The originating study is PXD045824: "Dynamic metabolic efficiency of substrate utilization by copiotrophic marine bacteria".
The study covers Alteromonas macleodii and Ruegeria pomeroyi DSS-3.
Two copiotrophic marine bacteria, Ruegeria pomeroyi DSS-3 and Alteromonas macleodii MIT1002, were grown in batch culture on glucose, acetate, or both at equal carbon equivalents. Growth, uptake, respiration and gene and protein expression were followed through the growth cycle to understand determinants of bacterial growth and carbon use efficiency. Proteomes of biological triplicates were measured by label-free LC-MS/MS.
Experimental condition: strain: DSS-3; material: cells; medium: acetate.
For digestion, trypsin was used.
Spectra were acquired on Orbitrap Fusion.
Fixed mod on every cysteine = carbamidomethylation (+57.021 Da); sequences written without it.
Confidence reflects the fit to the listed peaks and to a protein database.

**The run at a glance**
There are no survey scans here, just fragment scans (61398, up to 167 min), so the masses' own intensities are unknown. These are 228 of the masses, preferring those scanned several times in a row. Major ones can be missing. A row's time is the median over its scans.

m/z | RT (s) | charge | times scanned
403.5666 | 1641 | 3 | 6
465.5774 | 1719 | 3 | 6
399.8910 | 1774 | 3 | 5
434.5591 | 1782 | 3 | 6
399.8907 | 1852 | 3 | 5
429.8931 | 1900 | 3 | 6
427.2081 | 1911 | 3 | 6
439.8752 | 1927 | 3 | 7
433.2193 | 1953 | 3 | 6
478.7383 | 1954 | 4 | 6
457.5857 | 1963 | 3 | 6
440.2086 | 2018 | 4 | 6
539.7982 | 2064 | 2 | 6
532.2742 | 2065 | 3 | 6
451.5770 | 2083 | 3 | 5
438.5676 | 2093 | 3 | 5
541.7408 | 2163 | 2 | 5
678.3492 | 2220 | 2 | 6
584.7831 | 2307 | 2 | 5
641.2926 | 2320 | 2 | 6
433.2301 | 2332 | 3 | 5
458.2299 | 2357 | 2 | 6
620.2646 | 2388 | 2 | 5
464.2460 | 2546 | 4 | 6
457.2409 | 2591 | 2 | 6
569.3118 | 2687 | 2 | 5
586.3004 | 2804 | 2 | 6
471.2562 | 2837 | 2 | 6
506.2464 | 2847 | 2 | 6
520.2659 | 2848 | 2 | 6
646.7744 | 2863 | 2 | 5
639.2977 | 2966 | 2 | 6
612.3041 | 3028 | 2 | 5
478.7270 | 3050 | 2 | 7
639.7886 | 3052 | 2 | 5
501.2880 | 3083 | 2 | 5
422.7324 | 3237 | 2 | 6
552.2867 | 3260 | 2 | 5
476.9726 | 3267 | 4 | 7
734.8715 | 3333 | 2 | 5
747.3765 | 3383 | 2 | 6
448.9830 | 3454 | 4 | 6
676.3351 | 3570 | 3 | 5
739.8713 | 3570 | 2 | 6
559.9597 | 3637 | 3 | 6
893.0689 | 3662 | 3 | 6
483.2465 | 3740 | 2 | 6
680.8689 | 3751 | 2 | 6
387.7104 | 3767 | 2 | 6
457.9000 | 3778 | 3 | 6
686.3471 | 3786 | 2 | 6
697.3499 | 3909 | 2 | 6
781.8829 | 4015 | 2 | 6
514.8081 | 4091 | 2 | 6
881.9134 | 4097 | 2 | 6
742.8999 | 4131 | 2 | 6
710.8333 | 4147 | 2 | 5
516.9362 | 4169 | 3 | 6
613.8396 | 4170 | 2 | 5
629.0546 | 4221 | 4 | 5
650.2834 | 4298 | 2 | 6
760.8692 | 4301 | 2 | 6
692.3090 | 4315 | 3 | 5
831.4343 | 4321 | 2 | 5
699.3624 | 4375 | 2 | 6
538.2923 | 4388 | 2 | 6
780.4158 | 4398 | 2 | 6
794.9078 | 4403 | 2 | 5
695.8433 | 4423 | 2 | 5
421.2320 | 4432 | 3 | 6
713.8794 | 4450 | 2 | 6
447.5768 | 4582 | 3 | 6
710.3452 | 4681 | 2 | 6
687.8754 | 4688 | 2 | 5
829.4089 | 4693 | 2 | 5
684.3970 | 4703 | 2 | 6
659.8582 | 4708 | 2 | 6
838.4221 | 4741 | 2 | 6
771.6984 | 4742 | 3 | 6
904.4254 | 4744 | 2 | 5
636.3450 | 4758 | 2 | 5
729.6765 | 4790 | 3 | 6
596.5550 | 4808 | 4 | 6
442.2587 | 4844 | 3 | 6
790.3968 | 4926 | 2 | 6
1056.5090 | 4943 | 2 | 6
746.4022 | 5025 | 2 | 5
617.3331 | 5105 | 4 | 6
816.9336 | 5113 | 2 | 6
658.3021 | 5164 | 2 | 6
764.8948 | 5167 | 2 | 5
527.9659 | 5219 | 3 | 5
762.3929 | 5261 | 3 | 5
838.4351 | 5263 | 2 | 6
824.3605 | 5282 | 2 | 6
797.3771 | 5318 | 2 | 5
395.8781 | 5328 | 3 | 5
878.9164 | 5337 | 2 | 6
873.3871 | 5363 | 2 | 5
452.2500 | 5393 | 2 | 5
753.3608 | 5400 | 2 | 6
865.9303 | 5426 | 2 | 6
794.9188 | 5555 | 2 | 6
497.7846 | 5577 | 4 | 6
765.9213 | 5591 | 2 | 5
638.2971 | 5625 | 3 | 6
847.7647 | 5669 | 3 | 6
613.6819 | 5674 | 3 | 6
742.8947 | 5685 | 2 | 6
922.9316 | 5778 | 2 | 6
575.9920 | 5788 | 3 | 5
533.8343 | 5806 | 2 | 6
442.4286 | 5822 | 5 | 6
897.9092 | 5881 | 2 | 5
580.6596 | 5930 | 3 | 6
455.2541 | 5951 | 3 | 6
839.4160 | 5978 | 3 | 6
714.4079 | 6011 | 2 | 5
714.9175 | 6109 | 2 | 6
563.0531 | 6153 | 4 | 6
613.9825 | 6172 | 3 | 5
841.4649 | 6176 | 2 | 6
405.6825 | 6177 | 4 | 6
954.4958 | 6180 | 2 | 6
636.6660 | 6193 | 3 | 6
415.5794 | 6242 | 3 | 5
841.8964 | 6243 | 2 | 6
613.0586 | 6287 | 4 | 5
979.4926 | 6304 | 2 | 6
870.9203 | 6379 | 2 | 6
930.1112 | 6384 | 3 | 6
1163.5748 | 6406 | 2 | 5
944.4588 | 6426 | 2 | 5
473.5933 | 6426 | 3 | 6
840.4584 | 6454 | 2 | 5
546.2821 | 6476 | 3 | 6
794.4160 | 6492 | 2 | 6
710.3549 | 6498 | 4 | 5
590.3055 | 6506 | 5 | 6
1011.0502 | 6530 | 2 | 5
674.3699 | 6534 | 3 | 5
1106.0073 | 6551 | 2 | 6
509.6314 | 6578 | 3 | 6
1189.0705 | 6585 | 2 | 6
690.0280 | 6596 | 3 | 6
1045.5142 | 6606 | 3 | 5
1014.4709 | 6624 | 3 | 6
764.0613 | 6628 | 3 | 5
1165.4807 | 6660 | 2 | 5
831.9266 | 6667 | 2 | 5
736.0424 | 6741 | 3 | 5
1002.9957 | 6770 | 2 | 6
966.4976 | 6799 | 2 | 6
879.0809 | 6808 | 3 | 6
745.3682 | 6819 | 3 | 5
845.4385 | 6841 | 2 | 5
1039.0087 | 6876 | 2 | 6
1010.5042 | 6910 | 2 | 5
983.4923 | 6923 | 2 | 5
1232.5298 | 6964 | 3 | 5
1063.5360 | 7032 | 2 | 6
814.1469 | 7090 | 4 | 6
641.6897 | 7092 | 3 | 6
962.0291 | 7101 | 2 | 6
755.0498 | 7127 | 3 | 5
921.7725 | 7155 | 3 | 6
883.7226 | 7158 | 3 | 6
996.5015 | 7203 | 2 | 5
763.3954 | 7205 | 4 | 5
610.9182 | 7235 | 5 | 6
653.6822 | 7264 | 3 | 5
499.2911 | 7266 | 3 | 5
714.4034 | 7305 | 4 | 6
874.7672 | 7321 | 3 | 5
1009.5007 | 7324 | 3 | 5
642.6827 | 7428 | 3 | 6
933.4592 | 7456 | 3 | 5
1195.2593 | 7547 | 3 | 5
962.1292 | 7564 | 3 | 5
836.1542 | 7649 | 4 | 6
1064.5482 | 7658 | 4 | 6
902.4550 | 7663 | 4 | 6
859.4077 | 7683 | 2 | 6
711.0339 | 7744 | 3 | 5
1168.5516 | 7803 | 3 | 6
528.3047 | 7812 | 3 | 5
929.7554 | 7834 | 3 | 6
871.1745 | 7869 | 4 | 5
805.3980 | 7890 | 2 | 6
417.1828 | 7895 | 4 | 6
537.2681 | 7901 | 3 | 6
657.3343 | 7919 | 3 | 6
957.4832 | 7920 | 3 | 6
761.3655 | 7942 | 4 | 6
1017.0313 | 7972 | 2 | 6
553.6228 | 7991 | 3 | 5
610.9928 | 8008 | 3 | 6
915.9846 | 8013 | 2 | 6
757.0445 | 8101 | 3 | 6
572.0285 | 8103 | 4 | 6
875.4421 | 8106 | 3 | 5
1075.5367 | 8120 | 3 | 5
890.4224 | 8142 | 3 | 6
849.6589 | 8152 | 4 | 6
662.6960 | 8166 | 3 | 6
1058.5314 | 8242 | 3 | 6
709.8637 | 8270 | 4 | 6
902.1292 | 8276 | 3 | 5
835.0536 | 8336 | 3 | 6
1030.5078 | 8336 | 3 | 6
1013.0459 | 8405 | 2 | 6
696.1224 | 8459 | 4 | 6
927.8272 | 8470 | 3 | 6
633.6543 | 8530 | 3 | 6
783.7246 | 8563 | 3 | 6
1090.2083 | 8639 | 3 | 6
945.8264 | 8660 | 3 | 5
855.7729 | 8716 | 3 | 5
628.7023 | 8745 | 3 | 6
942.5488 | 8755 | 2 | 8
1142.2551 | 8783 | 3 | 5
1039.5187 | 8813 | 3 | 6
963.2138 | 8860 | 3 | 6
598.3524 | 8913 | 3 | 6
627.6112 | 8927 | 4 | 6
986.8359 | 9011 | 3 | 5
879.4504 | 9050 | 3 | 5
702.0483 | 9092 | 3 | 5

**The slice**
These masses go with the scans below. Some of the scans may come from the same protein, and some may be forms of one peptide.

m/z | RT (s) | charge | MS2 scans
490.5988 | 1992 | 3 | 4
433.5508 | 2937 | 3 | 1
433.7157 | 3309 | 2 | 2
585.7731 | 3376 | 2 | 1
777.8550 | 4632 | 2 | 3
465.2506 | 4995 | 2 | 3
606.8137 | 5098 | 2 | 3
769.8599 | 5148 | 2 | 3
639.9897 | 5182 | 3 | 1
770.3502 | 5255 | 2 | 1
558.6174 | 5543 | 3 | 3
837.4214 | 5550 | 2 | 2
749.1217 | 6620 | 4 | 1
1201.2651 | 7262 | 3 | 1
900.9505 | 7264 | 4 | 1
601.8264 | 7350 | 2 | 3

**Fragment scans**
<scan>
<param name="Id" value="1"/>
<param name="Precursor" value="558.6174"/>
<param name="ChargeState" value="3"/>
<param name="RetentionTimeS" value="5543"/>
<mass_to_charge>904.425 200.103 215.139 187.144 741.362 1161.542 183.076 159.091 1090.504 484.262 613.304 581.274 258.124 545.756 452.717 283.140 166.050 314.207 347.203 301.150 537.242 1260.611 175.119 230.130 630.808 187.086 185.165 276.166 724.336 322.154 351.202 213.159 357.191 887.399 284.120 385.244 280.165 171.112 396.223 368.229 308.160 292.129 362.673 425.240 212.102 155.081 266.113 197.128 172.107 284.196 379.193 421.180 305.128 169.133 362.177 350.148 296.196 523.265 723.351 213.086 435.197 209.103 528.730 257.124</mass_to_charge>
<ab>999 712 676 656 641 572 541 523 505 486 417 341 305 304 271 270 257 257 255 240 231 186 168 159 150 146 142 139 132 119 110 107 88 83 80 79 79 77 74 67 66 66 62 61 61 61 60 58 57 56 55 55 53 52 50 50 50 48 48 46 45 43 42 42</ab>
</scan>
Sequence: AQTLVAWYQEHATR [99%]
Annotated peaks: 175.119 = y1, 276.166 = y2, 347.203 = y3, 484.262 = y4, 613.304 = y5, 741.362 = y6, 904.425 = y7, 452.717 = y7(2+), 1090.504 = y8, 545.756 = y8(2+), 1161.542 = y9, 581.274 = y9(2+), 1260.611 = y10, 630.808 = y10(2+), 200.103 = b2, 301.150 = b3, 723.351 = y6-18, 724.336 = y6-17, 362.177 = y6-18(2+), 362.673 = y6-17(2+), 887.399 = y7-17, 537.242 = y8-17(2+), 183.076 = b2-17, 283.140 = b3-18, 284.120 = b3-17, 396.223 = b4-18, 172.107 = a2, 171.112 = int VA, 185.165 = int LV-28, 187.144 = int TL-28, 197.128 = int TL-18, 209.103 = int HA, 213.159 = int LV, 215.139 = int TL, 230.130 = int AW-28, 258.124 = int AW, 284.196 = int LVA, 292.129 = int YQ, 296.196 = int TLV-18, 314.207 = int TLV, 322.154 = int WY-28, 350.148 = int WY, 357.191 = int VAW, 385.244 = int TLVA, 159.091 = imm W

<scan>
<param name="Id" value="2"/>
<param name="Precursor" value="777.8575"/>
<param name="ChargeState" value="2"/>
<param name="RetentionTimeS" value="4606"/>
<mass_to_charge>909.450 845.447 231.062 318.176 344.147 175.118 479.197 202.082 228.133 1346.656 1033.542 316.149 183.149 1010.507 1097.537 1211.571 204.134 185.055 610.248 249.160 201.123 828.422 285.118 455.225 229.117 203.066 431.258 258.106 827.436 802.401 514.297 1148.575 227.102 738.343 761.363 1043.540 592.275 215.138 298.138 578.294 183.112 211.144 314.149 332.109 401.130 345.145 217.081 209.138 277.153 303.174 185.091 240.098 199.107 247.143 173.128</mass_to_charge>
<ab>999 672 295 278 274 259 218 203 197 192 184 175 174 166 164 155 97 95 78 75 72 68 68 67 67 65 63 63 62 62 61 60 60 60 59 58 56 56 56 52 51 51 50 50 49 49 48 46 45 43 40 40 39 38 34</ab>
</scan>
Sequence: DDINSTPSFM[Oxidation]INGK [99%]
Annotated peaks: 204.134 = y2, 318.176 = y3, 431.258 = y4, 578.294 = y5, 909.450 = y8, 455.225 = y8(2+), 1010.507 = y9, 1097.537 = y10, 1211.571 = y11, 231.062 = b2, 344.147 = b3, 514.297 = y5-64, 845.447 = y8-64, 203.066 = a2, 316.149 = a3, 185.091 = int PS, 199.107 = int TP, 201.123 = int DI-28, 202.082 = int NS, 228.133 = int IN, 229.117 = int DI, 479.197 = int PSFM[Oxidation], 592.275 = int PSFM[Oxidation]I

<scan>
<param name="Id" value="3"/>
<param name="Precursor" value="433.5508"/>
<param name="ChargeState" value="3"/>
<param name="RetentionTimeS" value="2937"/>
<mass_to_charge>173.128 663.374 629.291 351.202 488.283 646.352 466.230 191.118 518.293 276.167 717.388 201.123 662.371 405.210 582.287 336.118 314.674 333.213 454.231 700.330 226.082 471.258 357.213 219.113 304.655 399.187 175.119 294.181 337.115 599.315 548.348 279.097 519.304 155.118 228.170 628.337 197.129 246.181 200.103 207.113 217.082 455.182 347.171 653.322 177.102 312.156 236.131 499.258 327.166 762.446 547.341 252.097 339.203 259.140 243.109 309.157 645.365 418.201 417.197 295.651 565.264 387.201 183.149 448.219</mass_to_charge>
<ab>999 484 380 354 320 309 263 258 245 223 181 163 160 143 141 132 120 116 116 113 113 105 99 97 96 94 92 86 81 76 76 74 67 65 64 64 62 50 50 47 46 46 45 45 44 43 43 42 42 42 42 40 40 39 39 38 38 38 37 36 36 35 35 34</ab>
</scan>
Sequence: KVENQAYDGFK [99%]
Annotated peaks: 294.181 = y2, 351.202 = y3, 466.230 = y4, 629.291 = y5, 700.330 = y6, 228.170 = b2, 357.213 = b3, 471.258 = b4, 236.131 = b4(2+), 599.315 = b5, 448.219 = y4-18, 339.203 = b3-18, 454.231 = b4-17, 582.287 = b5-17, 653.322 = b6-17, 327.166 = b6-17(2+), 336.118 = int YDG

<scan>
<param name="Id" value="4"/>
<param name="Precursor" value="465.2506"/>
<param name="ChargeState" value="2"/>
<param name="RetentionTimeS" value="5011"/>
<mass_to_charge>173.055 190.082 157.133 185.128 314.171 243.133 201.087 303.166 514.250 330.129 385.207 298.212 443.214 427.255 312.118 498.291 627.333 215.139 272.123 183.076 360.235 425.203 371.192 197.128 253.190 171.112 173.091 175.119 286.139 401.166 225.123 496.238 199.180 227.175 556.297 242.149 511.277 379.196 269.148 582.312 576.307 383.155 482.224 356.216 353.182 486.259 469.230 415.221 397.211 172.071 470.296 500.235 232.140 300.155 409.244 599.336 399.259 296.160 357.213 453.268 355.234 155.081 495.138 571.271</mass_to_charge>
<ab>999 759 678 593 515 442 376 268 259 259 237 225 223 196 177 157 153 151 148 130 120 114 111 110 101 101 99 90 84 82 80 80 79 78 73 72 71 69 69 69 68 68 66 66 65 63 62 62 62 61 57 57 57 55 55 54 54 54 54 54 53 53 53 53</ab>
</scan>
Sequence: ALIEAELGN [99%]
Annotated peaks: 190.082 = y2, 303.166 = y3, 185.128 = b2, 298.212 = b3, 427.255 = b4, 498.291 = b5, 627.333 = b6, 172.071 = y2-18, 173.055 = y2-17, 286.139 = y3-17, 409.244 = b4-18, 157.133 = a2, 399.259 = a4, 470.296 = a5, 599.336 = a6, 171.112 = int LG, 173.091 = int EA-28, 183.076 = int EA-18, 199.180 = int LI-28, 201.087 = int EA, 215.139 = int IE-28, 225.123 = int IE-18, 227.175 = int LI, 243.133 = int IE, 296.160 = int IEA-18, 300.155 = int ELG, 312.118 = int EAE-18, 314.171 = int IEA, 330.129 = int EAE, 356.216 = int LIE, 371.192 = int AELG, 443.214 = int IEAE

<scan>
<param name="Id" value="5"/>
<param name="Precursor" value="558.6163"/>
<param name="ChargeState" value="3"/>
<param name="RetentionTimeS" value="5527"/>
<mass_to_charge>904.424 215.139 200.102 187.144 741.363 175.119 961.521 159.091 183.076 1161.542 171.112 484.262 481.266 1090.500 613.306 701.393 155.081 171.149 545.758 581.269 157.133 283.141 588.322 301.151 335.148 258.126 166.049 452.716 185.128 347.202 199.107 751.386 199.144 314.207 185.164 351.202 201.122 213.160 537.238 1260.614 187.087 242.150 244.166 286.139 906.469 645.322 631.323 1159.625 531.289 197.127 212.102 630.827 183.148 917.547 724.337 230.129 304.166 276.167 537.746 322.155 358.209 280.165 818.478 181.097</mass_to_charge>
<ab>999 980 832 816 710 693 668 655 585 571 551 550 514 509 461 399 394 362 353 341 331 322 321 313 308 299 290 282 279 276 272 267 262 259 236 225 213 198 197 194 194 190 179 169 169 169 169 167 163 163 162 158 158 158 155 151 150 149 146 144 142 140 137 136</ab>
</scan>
Same precursor as scan 1 and at about the same time. Shared peaks include that scan's y6, y7, y7(2+), y8, y8(2+), y9, y9(2+) and y10.
Sequence: AQTLVAWYQEHATR [99%]
Annotated peaks: 175.119 = y1, 276.167 = y2, 347.202 = y3, 484.262 = y4, 613.306 = y5, 741.363 = y6, 904.424 = y7, 452.716 = y7(2+), 1090.500 = y8, 545.758 = y8(2+), 1161.542 = y9, 581.269 = y9(2+), 1260.614 = y10, 200.102 = b2, 301.151 = b3, 724.337 = y6-17, 537.238 = y8-17(2+), 183.076 = b2-17, 283.141 = b3-18, 171.112 = int VA, 185.164 = int LV-28, 187.144 = int TL-28, 197.127 = int TL-18, 213.160 = int LV, 215.139 = int TL, 314.207 = int TLV, 159.091 = imm W

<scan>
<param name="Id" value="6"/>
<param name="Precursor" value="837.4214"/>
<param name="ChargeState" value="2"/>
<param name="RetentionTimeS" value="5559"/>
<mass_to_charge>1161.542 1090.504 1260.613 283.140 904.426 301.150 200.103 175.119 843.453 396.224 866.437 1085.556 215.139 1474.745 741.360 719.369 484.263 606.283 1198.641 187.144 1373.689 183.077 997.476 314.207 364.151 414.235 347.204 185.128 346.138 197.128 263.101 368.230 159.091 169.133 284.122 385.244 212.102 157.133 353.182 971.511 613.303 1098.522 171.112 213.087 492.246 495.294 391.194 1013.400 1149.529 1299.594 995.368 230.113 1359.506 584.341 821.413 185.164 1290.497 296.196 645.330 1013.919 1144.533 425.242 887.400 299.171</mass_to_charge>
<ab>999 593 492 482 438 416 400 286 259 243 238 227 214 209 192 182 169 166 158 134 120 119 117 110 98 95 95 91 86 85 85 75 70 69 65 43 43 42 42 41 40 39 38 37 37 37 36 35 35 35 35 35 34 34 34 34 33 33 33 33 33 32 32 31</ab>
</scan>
The same neutral mass as scan 5, in a different charge state. Shared peaks include scan 5's y3, y4, y5, y6, y7, y8, y9 and y10.
Sequence: AQTLVAWYQEHATR [99%]
Annotated peaks: 175.119 = y1, 347.204 = y3, 484.263 = y4, 613.303 = y5, 741.360 = y6, 904.426 = y7, 1090.504 = y8, 1161.542 = y9, 1260.613 = y10, 1373.689 = y11, 1474.745 = y12, 200.103 = b2, 301.150 = b3, 414.235 = b4, 584.341 = b6, 887.400 = y7-17, 183.077 = b2-17, 283.140 = b3-18, 284.122 = b3-17, 396.224 = b4-18, 495.294 = b5-18, 171.112 = int VA, 187.144 = int TL-28, 197.128 = int TL-18, 212.102 = int QT-18, 215.139 = int TL, 230.113 = int QT, 296.196 = int TLV-18, 314.207 = int TLV, 385.244 = int TLVA, 159.091 = imm W

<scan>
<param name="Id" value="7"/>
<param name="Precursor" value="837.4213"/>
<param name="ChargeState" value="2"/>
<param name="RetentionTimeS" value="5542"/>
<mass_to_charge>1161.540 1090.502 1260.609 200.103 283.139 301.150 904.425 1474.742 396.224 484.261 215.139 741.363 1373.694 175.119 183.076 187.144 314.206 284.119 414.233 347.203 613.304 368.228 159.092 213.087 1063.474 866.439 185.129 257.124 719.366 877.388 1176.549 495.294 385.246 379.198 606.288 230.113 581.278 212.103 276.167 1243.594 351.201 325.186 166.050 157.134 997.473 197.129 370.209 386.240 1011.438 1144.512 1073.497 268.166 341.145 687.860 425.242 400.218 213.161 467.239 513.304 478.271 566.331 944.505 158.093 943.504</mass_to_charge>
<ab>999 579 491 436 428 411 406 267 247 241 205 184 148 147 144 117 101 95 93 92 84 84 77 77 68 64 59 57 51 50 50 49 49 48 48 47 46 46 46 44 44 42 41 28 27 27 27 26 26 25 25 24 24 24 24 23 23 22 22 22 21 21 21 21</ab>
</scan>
The same precursor as scan 6 and at about the same time. The peaks in common include that scan's y5, y6, y7, y8, y9, y10, y11 and y12.
Sequence: AQTLVAWYQEHATR [99%]
Annotated peaks: 175.119 = y1, 276.167 = y2, 347.203 = y3, 484.261 = y4, 613.304 = y5, 741.363 = y6, 904.425 = y7, 1090.502 = y8, 1161.540 = y9, 581.278 = y9(2+), 1260.609 = y10, 1373.694 = y11, 1474.742 = y12, 200.103 = b2, 301.150 = b3, 414.233 = b4, 513.304 = b5, 158.093 = y1-17, 467.239 = y4-17, 1144.512 = y9-17, 1243.594 = y10-17, 183.076 = b2-17, 283.139 = b3-18, 396.224 = b4-18, 495.294 = b5-18, 566.331 = b6-18, 386.240 = a4, 187.144 = int TL-28, 197.129 = int TL-18, 212.103 = int QT-18, 213.161 = int LV, 215.139 = int TL, 230.113 = int QT, 314.206 = int TLV, 385.246 = int TLVA, 159.092 = imm W

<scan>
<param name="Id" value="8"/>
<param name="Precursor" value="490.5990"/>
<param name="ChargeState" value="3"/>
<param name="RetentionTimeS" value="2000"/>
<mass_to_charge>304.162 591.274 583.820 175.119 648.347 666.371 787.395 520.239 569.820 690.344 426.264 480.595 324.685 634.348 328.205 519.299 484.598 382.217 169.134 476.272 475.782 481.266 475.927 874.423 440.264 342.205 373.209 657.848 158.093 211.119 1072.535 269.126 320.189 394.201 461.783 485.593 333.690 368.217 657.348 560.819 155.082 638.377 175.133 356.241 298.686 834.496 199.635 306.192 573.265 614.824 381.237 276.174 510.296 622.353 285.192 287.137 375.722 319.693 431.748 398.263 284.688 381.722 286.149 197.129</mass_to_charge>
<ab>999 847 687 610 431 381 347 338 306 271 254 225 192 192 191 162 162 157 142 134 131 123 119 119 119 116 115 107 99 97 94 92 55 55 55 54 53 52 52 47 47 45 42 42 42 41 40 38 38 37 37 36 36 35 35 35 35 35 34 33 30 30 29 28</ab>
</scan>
Sequence: no confident match

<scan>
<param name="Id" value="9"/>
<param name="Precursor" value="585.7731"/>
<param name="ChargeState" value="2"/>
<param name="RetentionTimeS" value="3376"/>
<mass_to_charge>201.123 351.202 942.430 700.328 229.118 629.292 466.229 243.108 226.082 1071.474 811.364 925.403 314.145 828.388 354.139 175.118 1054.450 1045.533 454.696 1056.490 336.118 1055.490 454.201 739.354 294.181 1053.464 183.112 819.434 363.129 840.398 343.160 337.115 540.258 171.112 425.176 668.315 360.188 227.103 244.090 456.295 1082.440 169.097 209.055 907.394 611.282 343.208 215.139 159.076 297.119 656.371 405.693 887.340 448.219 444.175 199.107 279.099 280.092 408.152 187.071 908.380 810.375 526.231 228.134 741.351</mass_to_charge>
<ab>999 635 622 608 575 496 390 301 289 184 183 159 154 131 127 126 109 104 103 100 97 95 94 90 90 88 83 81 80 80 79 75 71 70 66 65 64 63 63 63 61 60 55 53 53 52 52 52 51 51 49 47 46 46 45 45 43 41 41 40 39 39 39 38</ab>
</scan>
Compared with scan 3, this peptide measures about 128.10 Da lighter. Shared peaks include that scan's y2, y3, y4, y5 and y6. Shifted by that mass: scan 3's b3 to 229.118 (b2 here), b4 to 343.160 (b3 here).
Sequence: VENQAYDGFK [99%]
Annotated peaks: 294.181 = y2, 351.202 = y3, 466.229 = y4, 629.292 = y5, 700.328 = y6, 828.388 = y7, 942.430 = y8, 1071.474 = y9, 229.118 = b2, 343.160 = b3, 448.219 = y4-18, 611.282 = y5-18, 810.375 = y7-18, 811.364 = y7-17, 405.693 = y7-18(2+), 925.403 = y8-17, 1053.464 = y9-18, 1054.450 = y9-17, 201.123 = a2, 226.082 = int EN-18, 243.108 = int NQ, 244.090 = int EN, 279.099 = int YD, 314.145 = int NQA, 336.118 = int YDG
Likely interfering peptide: LGGTTAQYAMR, 2+, precursor 584.79. Ions: 171.112 = b2, 175.118 = y1, 228.134 = b3, 540.258 = y4, 668.315 = y5, 739.354 = y6, 840.398 = y7, 1055.490 = y10

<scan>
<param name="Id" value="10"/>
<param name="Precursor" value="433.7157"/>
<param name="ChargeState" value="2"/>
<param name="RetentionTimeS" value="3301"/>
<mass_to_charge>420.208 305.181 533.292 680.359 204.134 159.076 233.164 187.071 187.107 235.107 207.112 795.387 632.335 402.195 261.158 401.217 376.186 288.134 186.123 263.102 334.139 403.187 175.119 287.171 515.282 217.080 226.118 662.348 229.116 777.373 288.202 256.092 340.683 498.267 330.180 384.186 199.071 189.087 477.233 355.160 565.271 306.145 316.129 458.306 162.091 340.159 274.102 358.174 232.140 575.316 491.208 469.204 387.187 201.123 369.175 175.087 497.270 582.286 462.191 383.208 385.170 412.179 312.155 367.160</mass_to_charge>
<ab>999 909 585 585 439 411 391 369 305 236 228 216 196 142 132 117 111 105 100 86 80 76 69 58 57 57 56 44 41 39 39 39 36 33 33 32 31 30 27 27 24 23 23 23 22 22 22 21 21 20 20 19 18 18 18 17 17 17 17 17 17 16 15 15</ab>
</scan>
Sequence: ADFIDTGK [99%]
Annotated peaks: 204.134 = y2, 305.181 = y3, 420.208 = y4, 533.292 = y5, 680.359 = y6, 340.683 = y6(2+), 795.387 = y7, 187.071 = b2, 334.139 = b3, 186.123 = y2-18, 187.107 = y2-17, 287.171 = y3-18, 402.195 = y4-18, 515.282 = y5-18, 662.348 = y6-18, 777.373 = y7-18, 316.129 = b3-18, 159.076 = a2, 306.145 = a3, 189.087 = int DT-28, 199.071 = int DT-18, 201.123 = int ID-28, 217.080 = int DT, 229.116 = int ID, 233.164 = int FI-28, 235.107 = int DF-28, 256.092 = int DTG-18, 261.158 = int FI, 263.102 = int DF, 274.102 = int DTG, 376.186 = int DFI, 387.187 = int IDTG, 477.233 = int FIDT

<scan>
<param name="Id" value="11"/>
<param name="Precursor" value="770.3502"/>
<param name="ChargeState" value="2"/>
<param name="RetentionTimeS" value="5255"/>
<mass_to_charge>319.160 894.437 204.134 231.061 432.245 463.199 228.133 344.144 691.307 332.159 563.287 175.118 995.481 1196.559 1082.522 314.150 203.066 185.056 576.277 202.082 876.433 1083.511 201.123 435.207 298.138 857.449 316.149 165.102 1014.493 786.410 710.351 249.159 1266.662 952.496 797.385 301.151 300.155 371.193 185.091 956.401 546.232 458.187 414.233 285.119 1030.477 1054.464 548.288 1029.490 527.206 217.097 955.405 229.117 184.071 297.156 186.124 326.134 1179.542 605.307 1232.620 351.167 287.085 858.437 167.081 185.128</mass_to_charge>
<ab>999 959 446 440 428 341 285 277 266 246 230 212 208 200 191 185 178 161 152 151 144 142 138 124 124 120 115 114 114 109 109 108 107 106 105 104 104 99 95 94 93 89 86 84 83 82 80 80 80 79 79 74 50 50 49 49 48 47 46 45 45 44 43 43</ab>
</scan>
Compared with scan 2, this peptide measures about 15.01 Da lighter. Recurring here: that scan's b2, b3 and y2. Shifted by that mass: scan 2's y5 to 563.287, y8 to 894.437, y9 to 995.481, y10 to 1082.522, y11 to 1196.559.
Sequence: DDINSTPSFMIN[Deamidated]GK [99%]
Annotated peaks: 204.134 = y2, 319.160 = y3, 432.245 = y4, 563.287 = y5, 710.351 = y6, 797.385 = y7, 894.437 = y8, 995.481 = y9, 1082.522 = y10, 1196.559 = y11, 231.061 = b2, 344.144 = b3, 458.187 = b4, 186.124 = y2-18, 301.151 = y3-18, 414.233 = y4-18, 876.433 = y8-18, 1179.542 = y11-17, 326.134 = b3-18, 527.206 = b5-18, 203.066 = a2, 316.149 = a3, 167.081 = int PS-18, 184.071 = int NS-18, 185.091 = int PS, 201.123 = int DI-28, 202.082 = int NS, 228.133 = int IN, 229.117 = int DI, 314.150 = int PSF-18, 332.159 = int PSF, 463.199 = int PSFM, 691.307 = int PSFMIN[Deamidated]

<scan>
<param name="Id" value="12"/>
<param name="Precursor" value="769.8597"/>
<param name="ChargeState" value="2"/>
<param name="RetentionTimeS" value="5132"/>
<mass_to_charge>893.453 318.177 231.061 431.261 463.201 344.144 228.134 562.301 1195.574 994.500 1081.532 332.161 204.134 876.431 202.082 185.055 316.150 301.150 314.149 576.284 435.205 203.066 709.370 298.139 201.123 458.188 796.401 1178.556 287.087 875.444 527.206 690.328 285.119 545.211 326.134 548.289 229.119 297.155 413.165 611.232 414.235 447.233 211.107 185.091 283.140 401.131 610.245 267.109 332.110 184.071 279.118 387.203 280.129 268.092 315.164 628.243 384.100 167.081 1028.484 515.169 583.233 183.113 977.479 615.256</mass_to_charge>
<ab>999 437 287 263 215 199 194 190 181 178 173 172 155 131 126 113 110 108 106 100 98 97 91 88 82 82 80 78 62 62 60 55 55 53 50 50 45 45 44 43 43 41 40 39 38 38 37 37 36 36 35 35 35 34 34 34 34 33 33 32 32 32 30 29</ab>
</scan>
Against scan 11, the neutral mass is about 0.98 Da lighter. The peaks in common include that scan's b2, b3, b4 and y2. Moved by the same mass: that scan's y3 to 318.177, y4 to 431.261, y5 to 562.301, y6 to 709.370, y7 to 796.401.
Sequence: DDINSTPSFMINGK [99%]
Annotated peaks: 204.134 = y2, 318.177 = y3, 431.261 = y4, 562.301 = y5, 709.370 = y6, 796.401 = y7, 893.453 = y8, 447.233 = y8(2+), 994.500 = y9, 1081.532 = y10, 1195.574 = y11, 231.061 = b2, 344.144 = b3, 458.188 = b4, 301.150 = y3-17, 414.235 = y4-17, 875.444 = y8-18, 876.431 = y8-17, 977.479 = y9-17, 1178.556 = y11-17, 326.134 = b3-18, 527.206 = b5-18, 203.066 = a2, 316.150 = a3, 167.081 = int PS-18, 184.071 = int NS-18, 185.091 = int PS, 201.123 = int DI-28, 202.082 = int NS, 228.134 = int IN, 229.119 = int DI, 279.118 = int FM, 297.155 = int INS-18, 314.149 = int PSF-18, 315.164 = int INS, 332.161 = int PSF, 463.201 = int PSFM, 576.284 = int PSFMI, 690.328 = int PSFMIN

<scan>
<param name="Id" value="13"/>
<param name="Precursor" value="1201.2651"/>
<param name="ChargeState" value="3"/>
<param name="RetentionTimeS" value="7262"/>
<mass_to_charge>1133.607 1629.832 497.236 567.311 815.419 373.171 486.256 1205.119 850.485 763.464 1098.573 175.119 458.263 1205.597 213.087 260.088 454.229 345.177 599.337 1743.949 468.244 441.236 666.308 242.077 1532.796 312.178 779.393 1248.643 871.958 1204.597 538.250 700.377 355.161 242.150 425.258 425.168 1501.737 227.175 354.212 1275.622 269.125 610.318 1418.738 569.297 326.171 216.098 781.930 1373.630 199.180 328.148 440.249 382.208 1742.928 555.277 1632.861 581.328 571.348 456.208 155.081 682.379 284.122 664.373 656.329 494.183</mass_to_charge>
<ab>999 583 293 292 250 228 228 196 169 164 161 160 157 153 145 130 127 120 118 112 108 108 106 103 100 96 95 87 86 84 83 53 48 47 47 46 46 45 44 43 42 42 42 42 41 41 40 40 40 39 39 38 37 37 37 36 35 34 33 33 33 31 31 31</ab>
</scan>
Sequence: GSDLLLTSQYDPDPDLQLPGGGIDPGESPVAALHR selected as M+1 [99%]
Annotated peaks: 175.119 = y1, 312.178 = y2, 425.258 = y3, 763.464 = y7, 850.485 = y8, 1133.607 = y11, 567.311 = y11(2+), 1248.643 = y12, 1418.738 = y14, 1532.796 = y16, 1629.832 = y17, 815.419 = y17(2+), 1742.928 = y18, 871.958 = y18(2+), 1098.573 = y22(2+), 1204.597 = y24(2+), 1501.737 = y29(2+), 260.088 = b3, 373.171 = b4, 486.256 = b5, 599.337 = b6, 700.377 = b7, 242.077 = b3-18, 355.161 = b4-18, 468.244 = b5-18, 581.328 = b6-18, 682.379 = b7-18, 345.177 = a4, 458.263 = a5, 571.348 = a6, 155.081 = int PG, 199.180 = int LL-28, 213.087 = int DP, 216.098 = int SQ, 227.175 = int LL, 242.150 = int LQ, 269.125 = int PGGG, 284.122 = int PGE, 326.171 = int PDL, 382.208 = int PGGGI, 425.168 = int DPDP, 454.229 = int PDLQ, 497.236 = int PGGGID, 538.250 = int PDPDL, 666.308 = int PDPDLQ

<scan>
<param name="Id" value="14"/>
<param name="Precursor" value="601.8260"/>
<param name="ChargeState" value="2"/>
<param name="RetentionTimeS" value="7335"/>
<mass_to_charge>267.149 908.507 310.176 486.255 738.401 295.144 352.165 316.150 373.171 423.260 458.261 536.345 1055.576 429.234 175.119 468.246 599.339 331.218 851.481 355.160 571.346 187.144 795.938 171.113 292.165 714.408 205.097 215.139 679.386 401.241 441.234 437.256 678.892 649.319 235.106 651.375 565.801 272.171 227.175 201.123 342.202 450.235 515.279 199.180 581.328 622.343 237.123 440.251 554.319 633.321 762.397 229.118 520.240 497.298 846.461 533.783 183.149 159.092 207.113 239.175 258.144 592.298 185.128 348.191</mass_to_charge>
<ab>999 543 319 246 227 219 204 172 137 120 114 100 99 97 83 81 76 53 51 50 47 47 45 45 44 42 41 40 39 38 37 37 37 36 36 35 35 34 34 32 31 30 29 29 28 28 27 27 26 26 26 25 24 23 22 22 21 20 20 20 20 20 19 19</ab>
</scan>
Sequence: FFGISDLIYK [99%]
Annotated peaks: 310.176 = y2, 423.260 = y3, 536.345 = y4, 651.375 = y5, 738.401 = y6, 851.481 = y7, 908.507 = y8, 1055.576 = y9, 295.144 = b2, 352.165 = b3, 292.165 = y2-18, 267.149 = a2, 171.113 = int GI, 199.180 = int LI-28, 201.123 = int IS, 205.097 = int FG, 227.175 = int LI, 229.118 = int DL, 258.144 = int GIS, 316.150 = int ISD, 342.202 = int DLI, 373.171 = int GISD, 429.234 = int ISDL

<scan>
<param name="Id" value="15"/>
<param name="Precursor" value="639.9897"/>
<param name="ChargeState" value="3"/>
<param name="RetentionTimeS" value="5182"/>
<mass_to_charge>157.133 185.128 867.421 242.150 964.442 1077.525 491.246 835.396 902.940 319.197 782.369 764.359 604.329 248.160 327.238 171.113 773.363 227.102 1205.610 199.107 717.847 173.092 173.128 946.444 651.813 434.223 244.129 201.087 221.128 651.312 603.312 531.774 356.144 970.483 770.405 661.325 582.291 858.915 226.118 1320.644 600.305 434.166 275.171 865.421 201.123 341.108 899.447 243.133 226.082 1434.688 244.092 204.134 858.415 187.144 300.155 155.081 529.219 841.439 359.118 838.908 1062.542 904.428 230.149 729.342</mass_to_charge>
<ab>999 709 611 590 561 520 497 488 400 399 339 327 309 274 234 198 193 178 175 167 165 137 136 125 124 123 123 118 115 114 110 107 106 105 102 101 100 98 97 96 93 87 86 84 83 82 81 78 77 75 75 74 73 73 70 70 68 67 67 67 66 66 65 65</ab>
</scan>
Sequence: LAGIENDKLEACLGDATK [99%]
Annotated peaks: 248.160 = y2, 319.197 = y3, 434.223 = y4, 491.246 = y5, 604.329 = y6, 764.359 = y7, 835.396 = y8, 964.442 = y9, 1077.525 = y10, 1205.610 = y11, 603.312 = y11(2+), 1320.644 = y12, 1434.688 = y13, 717.847 = y13(2+), 782.369 = y14(2+), 838.908 = y15(2+), 867.421 = y16(2+), 902.940 = y17(2+), 185.128 = b2, 242.150 = b3, 841.439 = b8, 230.149 = y2-18, 773.363 = y14-18(2+), 858.415 = y16-18(2+), 858.915 = y16-17(2+), 157.133 = a2, 155.081 = int AT-18, 171.113 = int GI, 173.092 = int AT, 201.087 = int EA, 226.082 = int EN-18, 243.133 = int IE, 244.092 = int EN, 244.129 = int DK, 300.155 = int GIE, 341.108 = int END-18, 359.118 = int END

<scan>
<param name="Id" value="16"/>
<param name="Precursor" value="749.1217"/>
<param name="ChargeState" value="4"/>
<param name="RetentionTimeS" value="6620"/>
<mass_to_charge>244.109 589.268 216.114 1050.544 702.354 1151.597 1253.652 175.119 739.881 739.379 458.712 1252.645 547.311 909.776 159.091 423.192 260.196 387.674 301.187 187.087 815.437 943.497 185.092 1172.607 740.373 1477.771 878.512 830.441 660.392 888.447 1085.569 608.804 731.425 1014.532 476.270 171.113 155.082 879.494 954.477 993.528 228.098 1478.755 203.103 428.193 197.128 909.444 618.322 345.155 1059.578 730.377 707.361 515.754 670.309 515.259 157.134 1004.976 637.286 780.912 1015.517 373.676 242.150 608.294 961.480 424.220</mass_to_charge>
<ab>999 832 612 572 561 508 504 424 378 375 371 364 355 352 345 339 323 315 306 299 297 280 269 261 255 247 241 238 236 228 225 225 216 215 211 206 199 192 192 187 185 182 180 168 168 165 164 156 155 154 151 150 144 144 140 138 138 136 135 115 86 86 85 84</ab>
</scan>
Sequence: IGPPTEPDHAALWMPAHSAAQLLGNAGDR [90%]
Annotated peaks: 175.119 = y1, 589.268 = y6, 702.354 = y7, 815.437 = y8, 943.497 = y9, 1014.532 = y10, 1085.569 = y11, 1172.607 = y12, 739.379 = y15(2+), 954.477 = y18(2+), 909.444 = y26(3+), 171.113 = b2, 730.377 = y15-18(2+), 637.286 = int PPTEPD, 159.091 = imm W, 739.881 = y15(2+) isotope, 909.776 = y26(3+) isotope
Likely interfering peptide: GWTTGDFALASELK, 2+, precursor 748.37. Ions: 244.109 = b2, 260.196 = y2, 345.155 = b3, 476.270 = y4, 547.311 = y5, 660.392 = y6, 993.528 = y9, 1050.544 = y10, 1151.597 = y11, 1252.645 = y12

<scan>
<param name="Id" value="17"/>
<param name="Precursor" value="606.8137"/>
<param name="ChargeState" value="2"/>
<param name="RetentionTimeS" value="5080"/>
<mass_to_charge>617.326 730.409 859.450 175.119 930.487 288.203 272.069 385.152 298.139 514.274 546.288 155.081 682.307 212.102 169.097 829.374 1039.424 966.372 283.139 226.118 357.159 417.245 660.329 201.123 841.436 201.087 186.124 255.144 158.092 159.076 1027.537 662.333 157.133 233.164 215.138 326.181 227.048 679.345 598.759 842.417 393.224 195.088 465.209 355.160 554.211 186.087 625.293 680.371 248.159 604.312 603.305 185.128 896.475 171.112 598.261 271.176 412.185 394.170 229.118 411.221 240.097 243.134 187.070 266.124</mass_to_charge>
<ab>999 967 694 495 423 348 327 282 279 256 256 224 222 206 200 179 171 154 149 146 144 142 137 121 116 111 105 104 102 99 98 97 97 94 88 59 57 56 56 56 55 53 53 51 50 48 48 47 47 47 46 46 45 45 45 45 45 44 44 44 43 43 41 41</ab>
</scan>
Sequence: AGGPAEIAEELR [99%]
Annotated peaks: 175.119 = y1, 288.203 = y2, 417.245 = y3, 546.288 = y4, 617.326 = y5, 730.409 = y6, 859.450 = y7, 930.487 = y8, 1027.537 = y9, 514.274 = y9(2+), 186.087 = b3, 283.139 = b4, 271.176 = y2-17, 841.436 = y7-18, 842.417 = y7-17, 465.209 = b6-18, 158.092 = a3, 255.144 = a4, 155.081 = int GP, 157.133 = int IA-28, 169.097 = int PA, 185.128 = int IA, 201.087 = int AE, 212.102 = int GGP, 215.138 = int EI-28, 226.118 = int GPA, 243.134 = int EI, 298.139 = int PAE, 355.160 = int GPAE, 411.221 = int PAEI

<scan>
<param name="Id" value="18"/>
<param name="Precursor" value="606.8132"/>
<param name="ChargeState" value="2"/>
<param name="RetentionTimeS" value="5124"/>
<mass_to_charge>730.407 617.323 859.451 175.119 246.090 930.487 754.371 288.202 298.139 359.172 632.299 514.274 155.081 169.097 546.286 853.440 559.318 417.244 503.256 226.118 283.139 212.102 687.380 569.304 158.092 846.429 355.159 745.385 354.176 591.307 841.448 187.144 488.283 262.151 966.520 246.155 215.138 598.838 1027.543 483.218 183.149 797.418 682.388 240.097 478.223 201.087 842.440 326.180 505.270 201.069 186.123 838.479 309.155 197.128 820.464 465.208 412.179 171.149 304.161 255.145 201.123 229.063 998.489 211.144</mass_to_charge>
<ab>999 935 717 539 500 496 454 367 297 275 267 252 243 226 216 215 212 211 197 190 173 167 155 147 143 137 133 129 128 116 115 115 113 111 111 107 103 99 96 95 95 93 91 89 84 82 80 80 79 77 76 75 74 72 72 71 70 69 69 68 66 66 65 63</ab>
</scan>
Same precursor as scan 17. Recurring here: that scan's y3, y4, y5, y6, y7, y8, y9 and y9(2+).
Sequence: AGGPAEIAEELR [99%]
Annotated peaks: 175.119 = y1, 288.202 = y2, 417.244 = y3, 546.286 = y4, 617.323 = y5, 730.407 = y6, 859.451 = y7, 930.487 = y8, 1027.543 = y9, 514.274 = y9(2+), 283.139 = b4, 354.176 = b5, 483.218 = b6, 505.270 = y9-18(2+), 465.208 = b6-18, 158.092 = a3, 255.145 = a4, 326.180 = a5, 155.081 = int GP, 169.097 = int PA, 201.087 = int AE, 212.102 = int GGP, 226.118 = int GPA, 298.139 = int PAE, 355.159 = int GPAE

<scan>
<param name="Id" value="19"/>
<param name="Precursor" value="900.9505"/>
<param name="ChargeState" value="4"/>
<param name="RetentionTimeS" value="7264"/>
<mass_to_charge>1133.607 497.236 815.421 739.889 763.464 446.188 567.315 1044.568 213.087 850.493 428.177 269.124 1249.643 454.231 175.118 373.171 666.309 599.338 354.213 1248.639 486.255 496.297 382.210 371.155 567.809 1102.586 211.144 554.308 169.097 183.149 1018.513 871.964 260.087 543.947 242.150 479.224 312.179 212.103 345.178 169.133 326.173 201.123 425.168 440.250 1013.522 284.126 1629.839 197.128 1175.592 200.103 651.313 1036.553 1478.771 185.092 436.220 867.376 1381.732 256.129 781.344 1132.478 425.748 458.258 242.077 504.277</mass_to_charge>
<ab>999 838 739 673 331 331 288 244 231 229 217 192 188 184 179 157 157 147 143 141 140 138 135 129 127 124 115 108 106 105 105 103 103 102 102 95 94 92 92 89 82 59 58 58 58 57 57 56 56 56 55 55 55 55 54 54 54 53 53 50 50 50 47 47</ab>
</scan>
Sequence: GSDLLLTSQYDPDPDLQLPGGGIDPGESPVAALHR [90%]
Annotated peaks: 175.118 = y1, 312.179 = y2, 496.297 = y4, 763.464 = y7, 850.493 = y8, 425.748 = y8(2+), 1036.553 = y10, 1133.607 = y11, 567.315 = y11(2+), 1248.639 = y12, 1629.839 = y17, 815.421 = y17(2+), 543.947 = y17(3+), 871.964 = y18(2+), 260.087 = b3, 373.171 = b4, 486.255 = b5, 599.338 = b6, 242.077 = b3-18, 345.178 = a4, 458.258 = a5, 169.133 = int PV-28, 183.149 = int LP-28, 185.092 = int SP, 197.128 = int PV, 211.144 = int LP, 212.103 = int PGG, 213.087 = int DP, 242.150 = int LQ, 269.124 = int PGGG, 284.126 = int PGE, 326.173 = int PDL, 371.155 = int PGES, 382.210 = int PGGGI, 425.168 = int DPDP, 454.231 = int PDLQ, 497.236 = int PGGGID, 666.309 = int PDPDLQ, 1249.643 = y12 isotope

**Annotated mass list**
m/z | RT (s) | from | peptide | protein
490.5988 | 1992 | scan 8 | unassigned | -
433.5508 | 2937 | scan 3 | KVENQAYDGFK | Thiol:disulfide interchange protein, DsbA family (Q5LMW6)
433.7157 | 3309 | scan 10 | ADFIDTGK | Thiol:disulfide interchange protein, DsbA family (Q5LMW6)
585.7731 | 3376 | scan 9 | VENQAYDGFK | Thiol:disulfide interchange protein, DsbA family (Q5LMW6)
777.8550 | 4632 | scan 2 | DDINSTPSFM[Oxidation]INGK | Thiol:disulfide interchange protein, DsbA family (Q5LMW6)
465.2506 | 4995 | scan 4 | ALIEAELGN | Thiol:disulfide interchange protein, DsbA family (Q5LMW6)
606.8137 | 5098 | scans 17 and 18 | AGGPAEIAEELR | Thiol:disulfide interchange protein, DsbA family (Q5LMW6)
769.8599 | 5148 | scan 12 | DDINSTPSFMINGK | Thiol:disulfide interchange protein, DsbA family (Q5LMW6)
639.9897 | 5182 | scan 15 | LAGIENDKLEACLGDATK | Thiol:disulfide interchange protein, DsbA family (Q5LMW6)
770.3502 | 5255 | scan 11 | DDINSTPSFMIN[Deamidated]GK | Thiol:disulfide interchange protein, DsbA family (Q5LMW6)
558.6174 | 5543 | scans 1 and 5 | AQTLVAWYQEHATR | Thiol:disulfide interchange protein, DsbA family (Q5LMW6)
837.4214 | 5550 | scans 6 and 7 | AQTLVAWYQEHATR | Thiol:disulfide interchange protein, DsbA family (Q5LMW6)
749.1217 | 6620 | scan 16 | IGPPTEPDHAALWMPAHSAAQLLGNAGDR | Hydrolase, NUDIX family (Q5LWH8)
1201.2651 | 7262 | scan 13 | GSDLLLTSQYDPDPDLQLPGGGIDPGESPVAALHR selected as M+1 | Hydrolase, NUDIX family (Q5LWH8)
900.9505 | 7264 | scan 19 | GSDLLLTSQYDPDPDLQLPGGGIDPGESPVAALHR | Hydrolase, NUDIX family (Q5LWH8)
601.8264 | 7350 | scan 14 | FFGISDLIYK | Thiol:disulfide interchange protein, DsbA family (Q5LMW6)

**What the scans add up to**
- Scans 1, 2, 3, 4, 5, 6, 7, 9, 10, 11, 12, 14, 15, 17 and 18: 9 peptides of Thiol:disulfide interchange protein, DsbA family (SPO3446, Q5LMW6). These scans cover residues 88-95, 124-133, 141-152 and 157-222 of its 222 residues.
- Scans 13, 16 and 19: 2 peptides of Hydrolase, NUDIX family (SPO0023, Q5LWH8). These scans cover residues 28-62 and 109-137 of its 150 residues.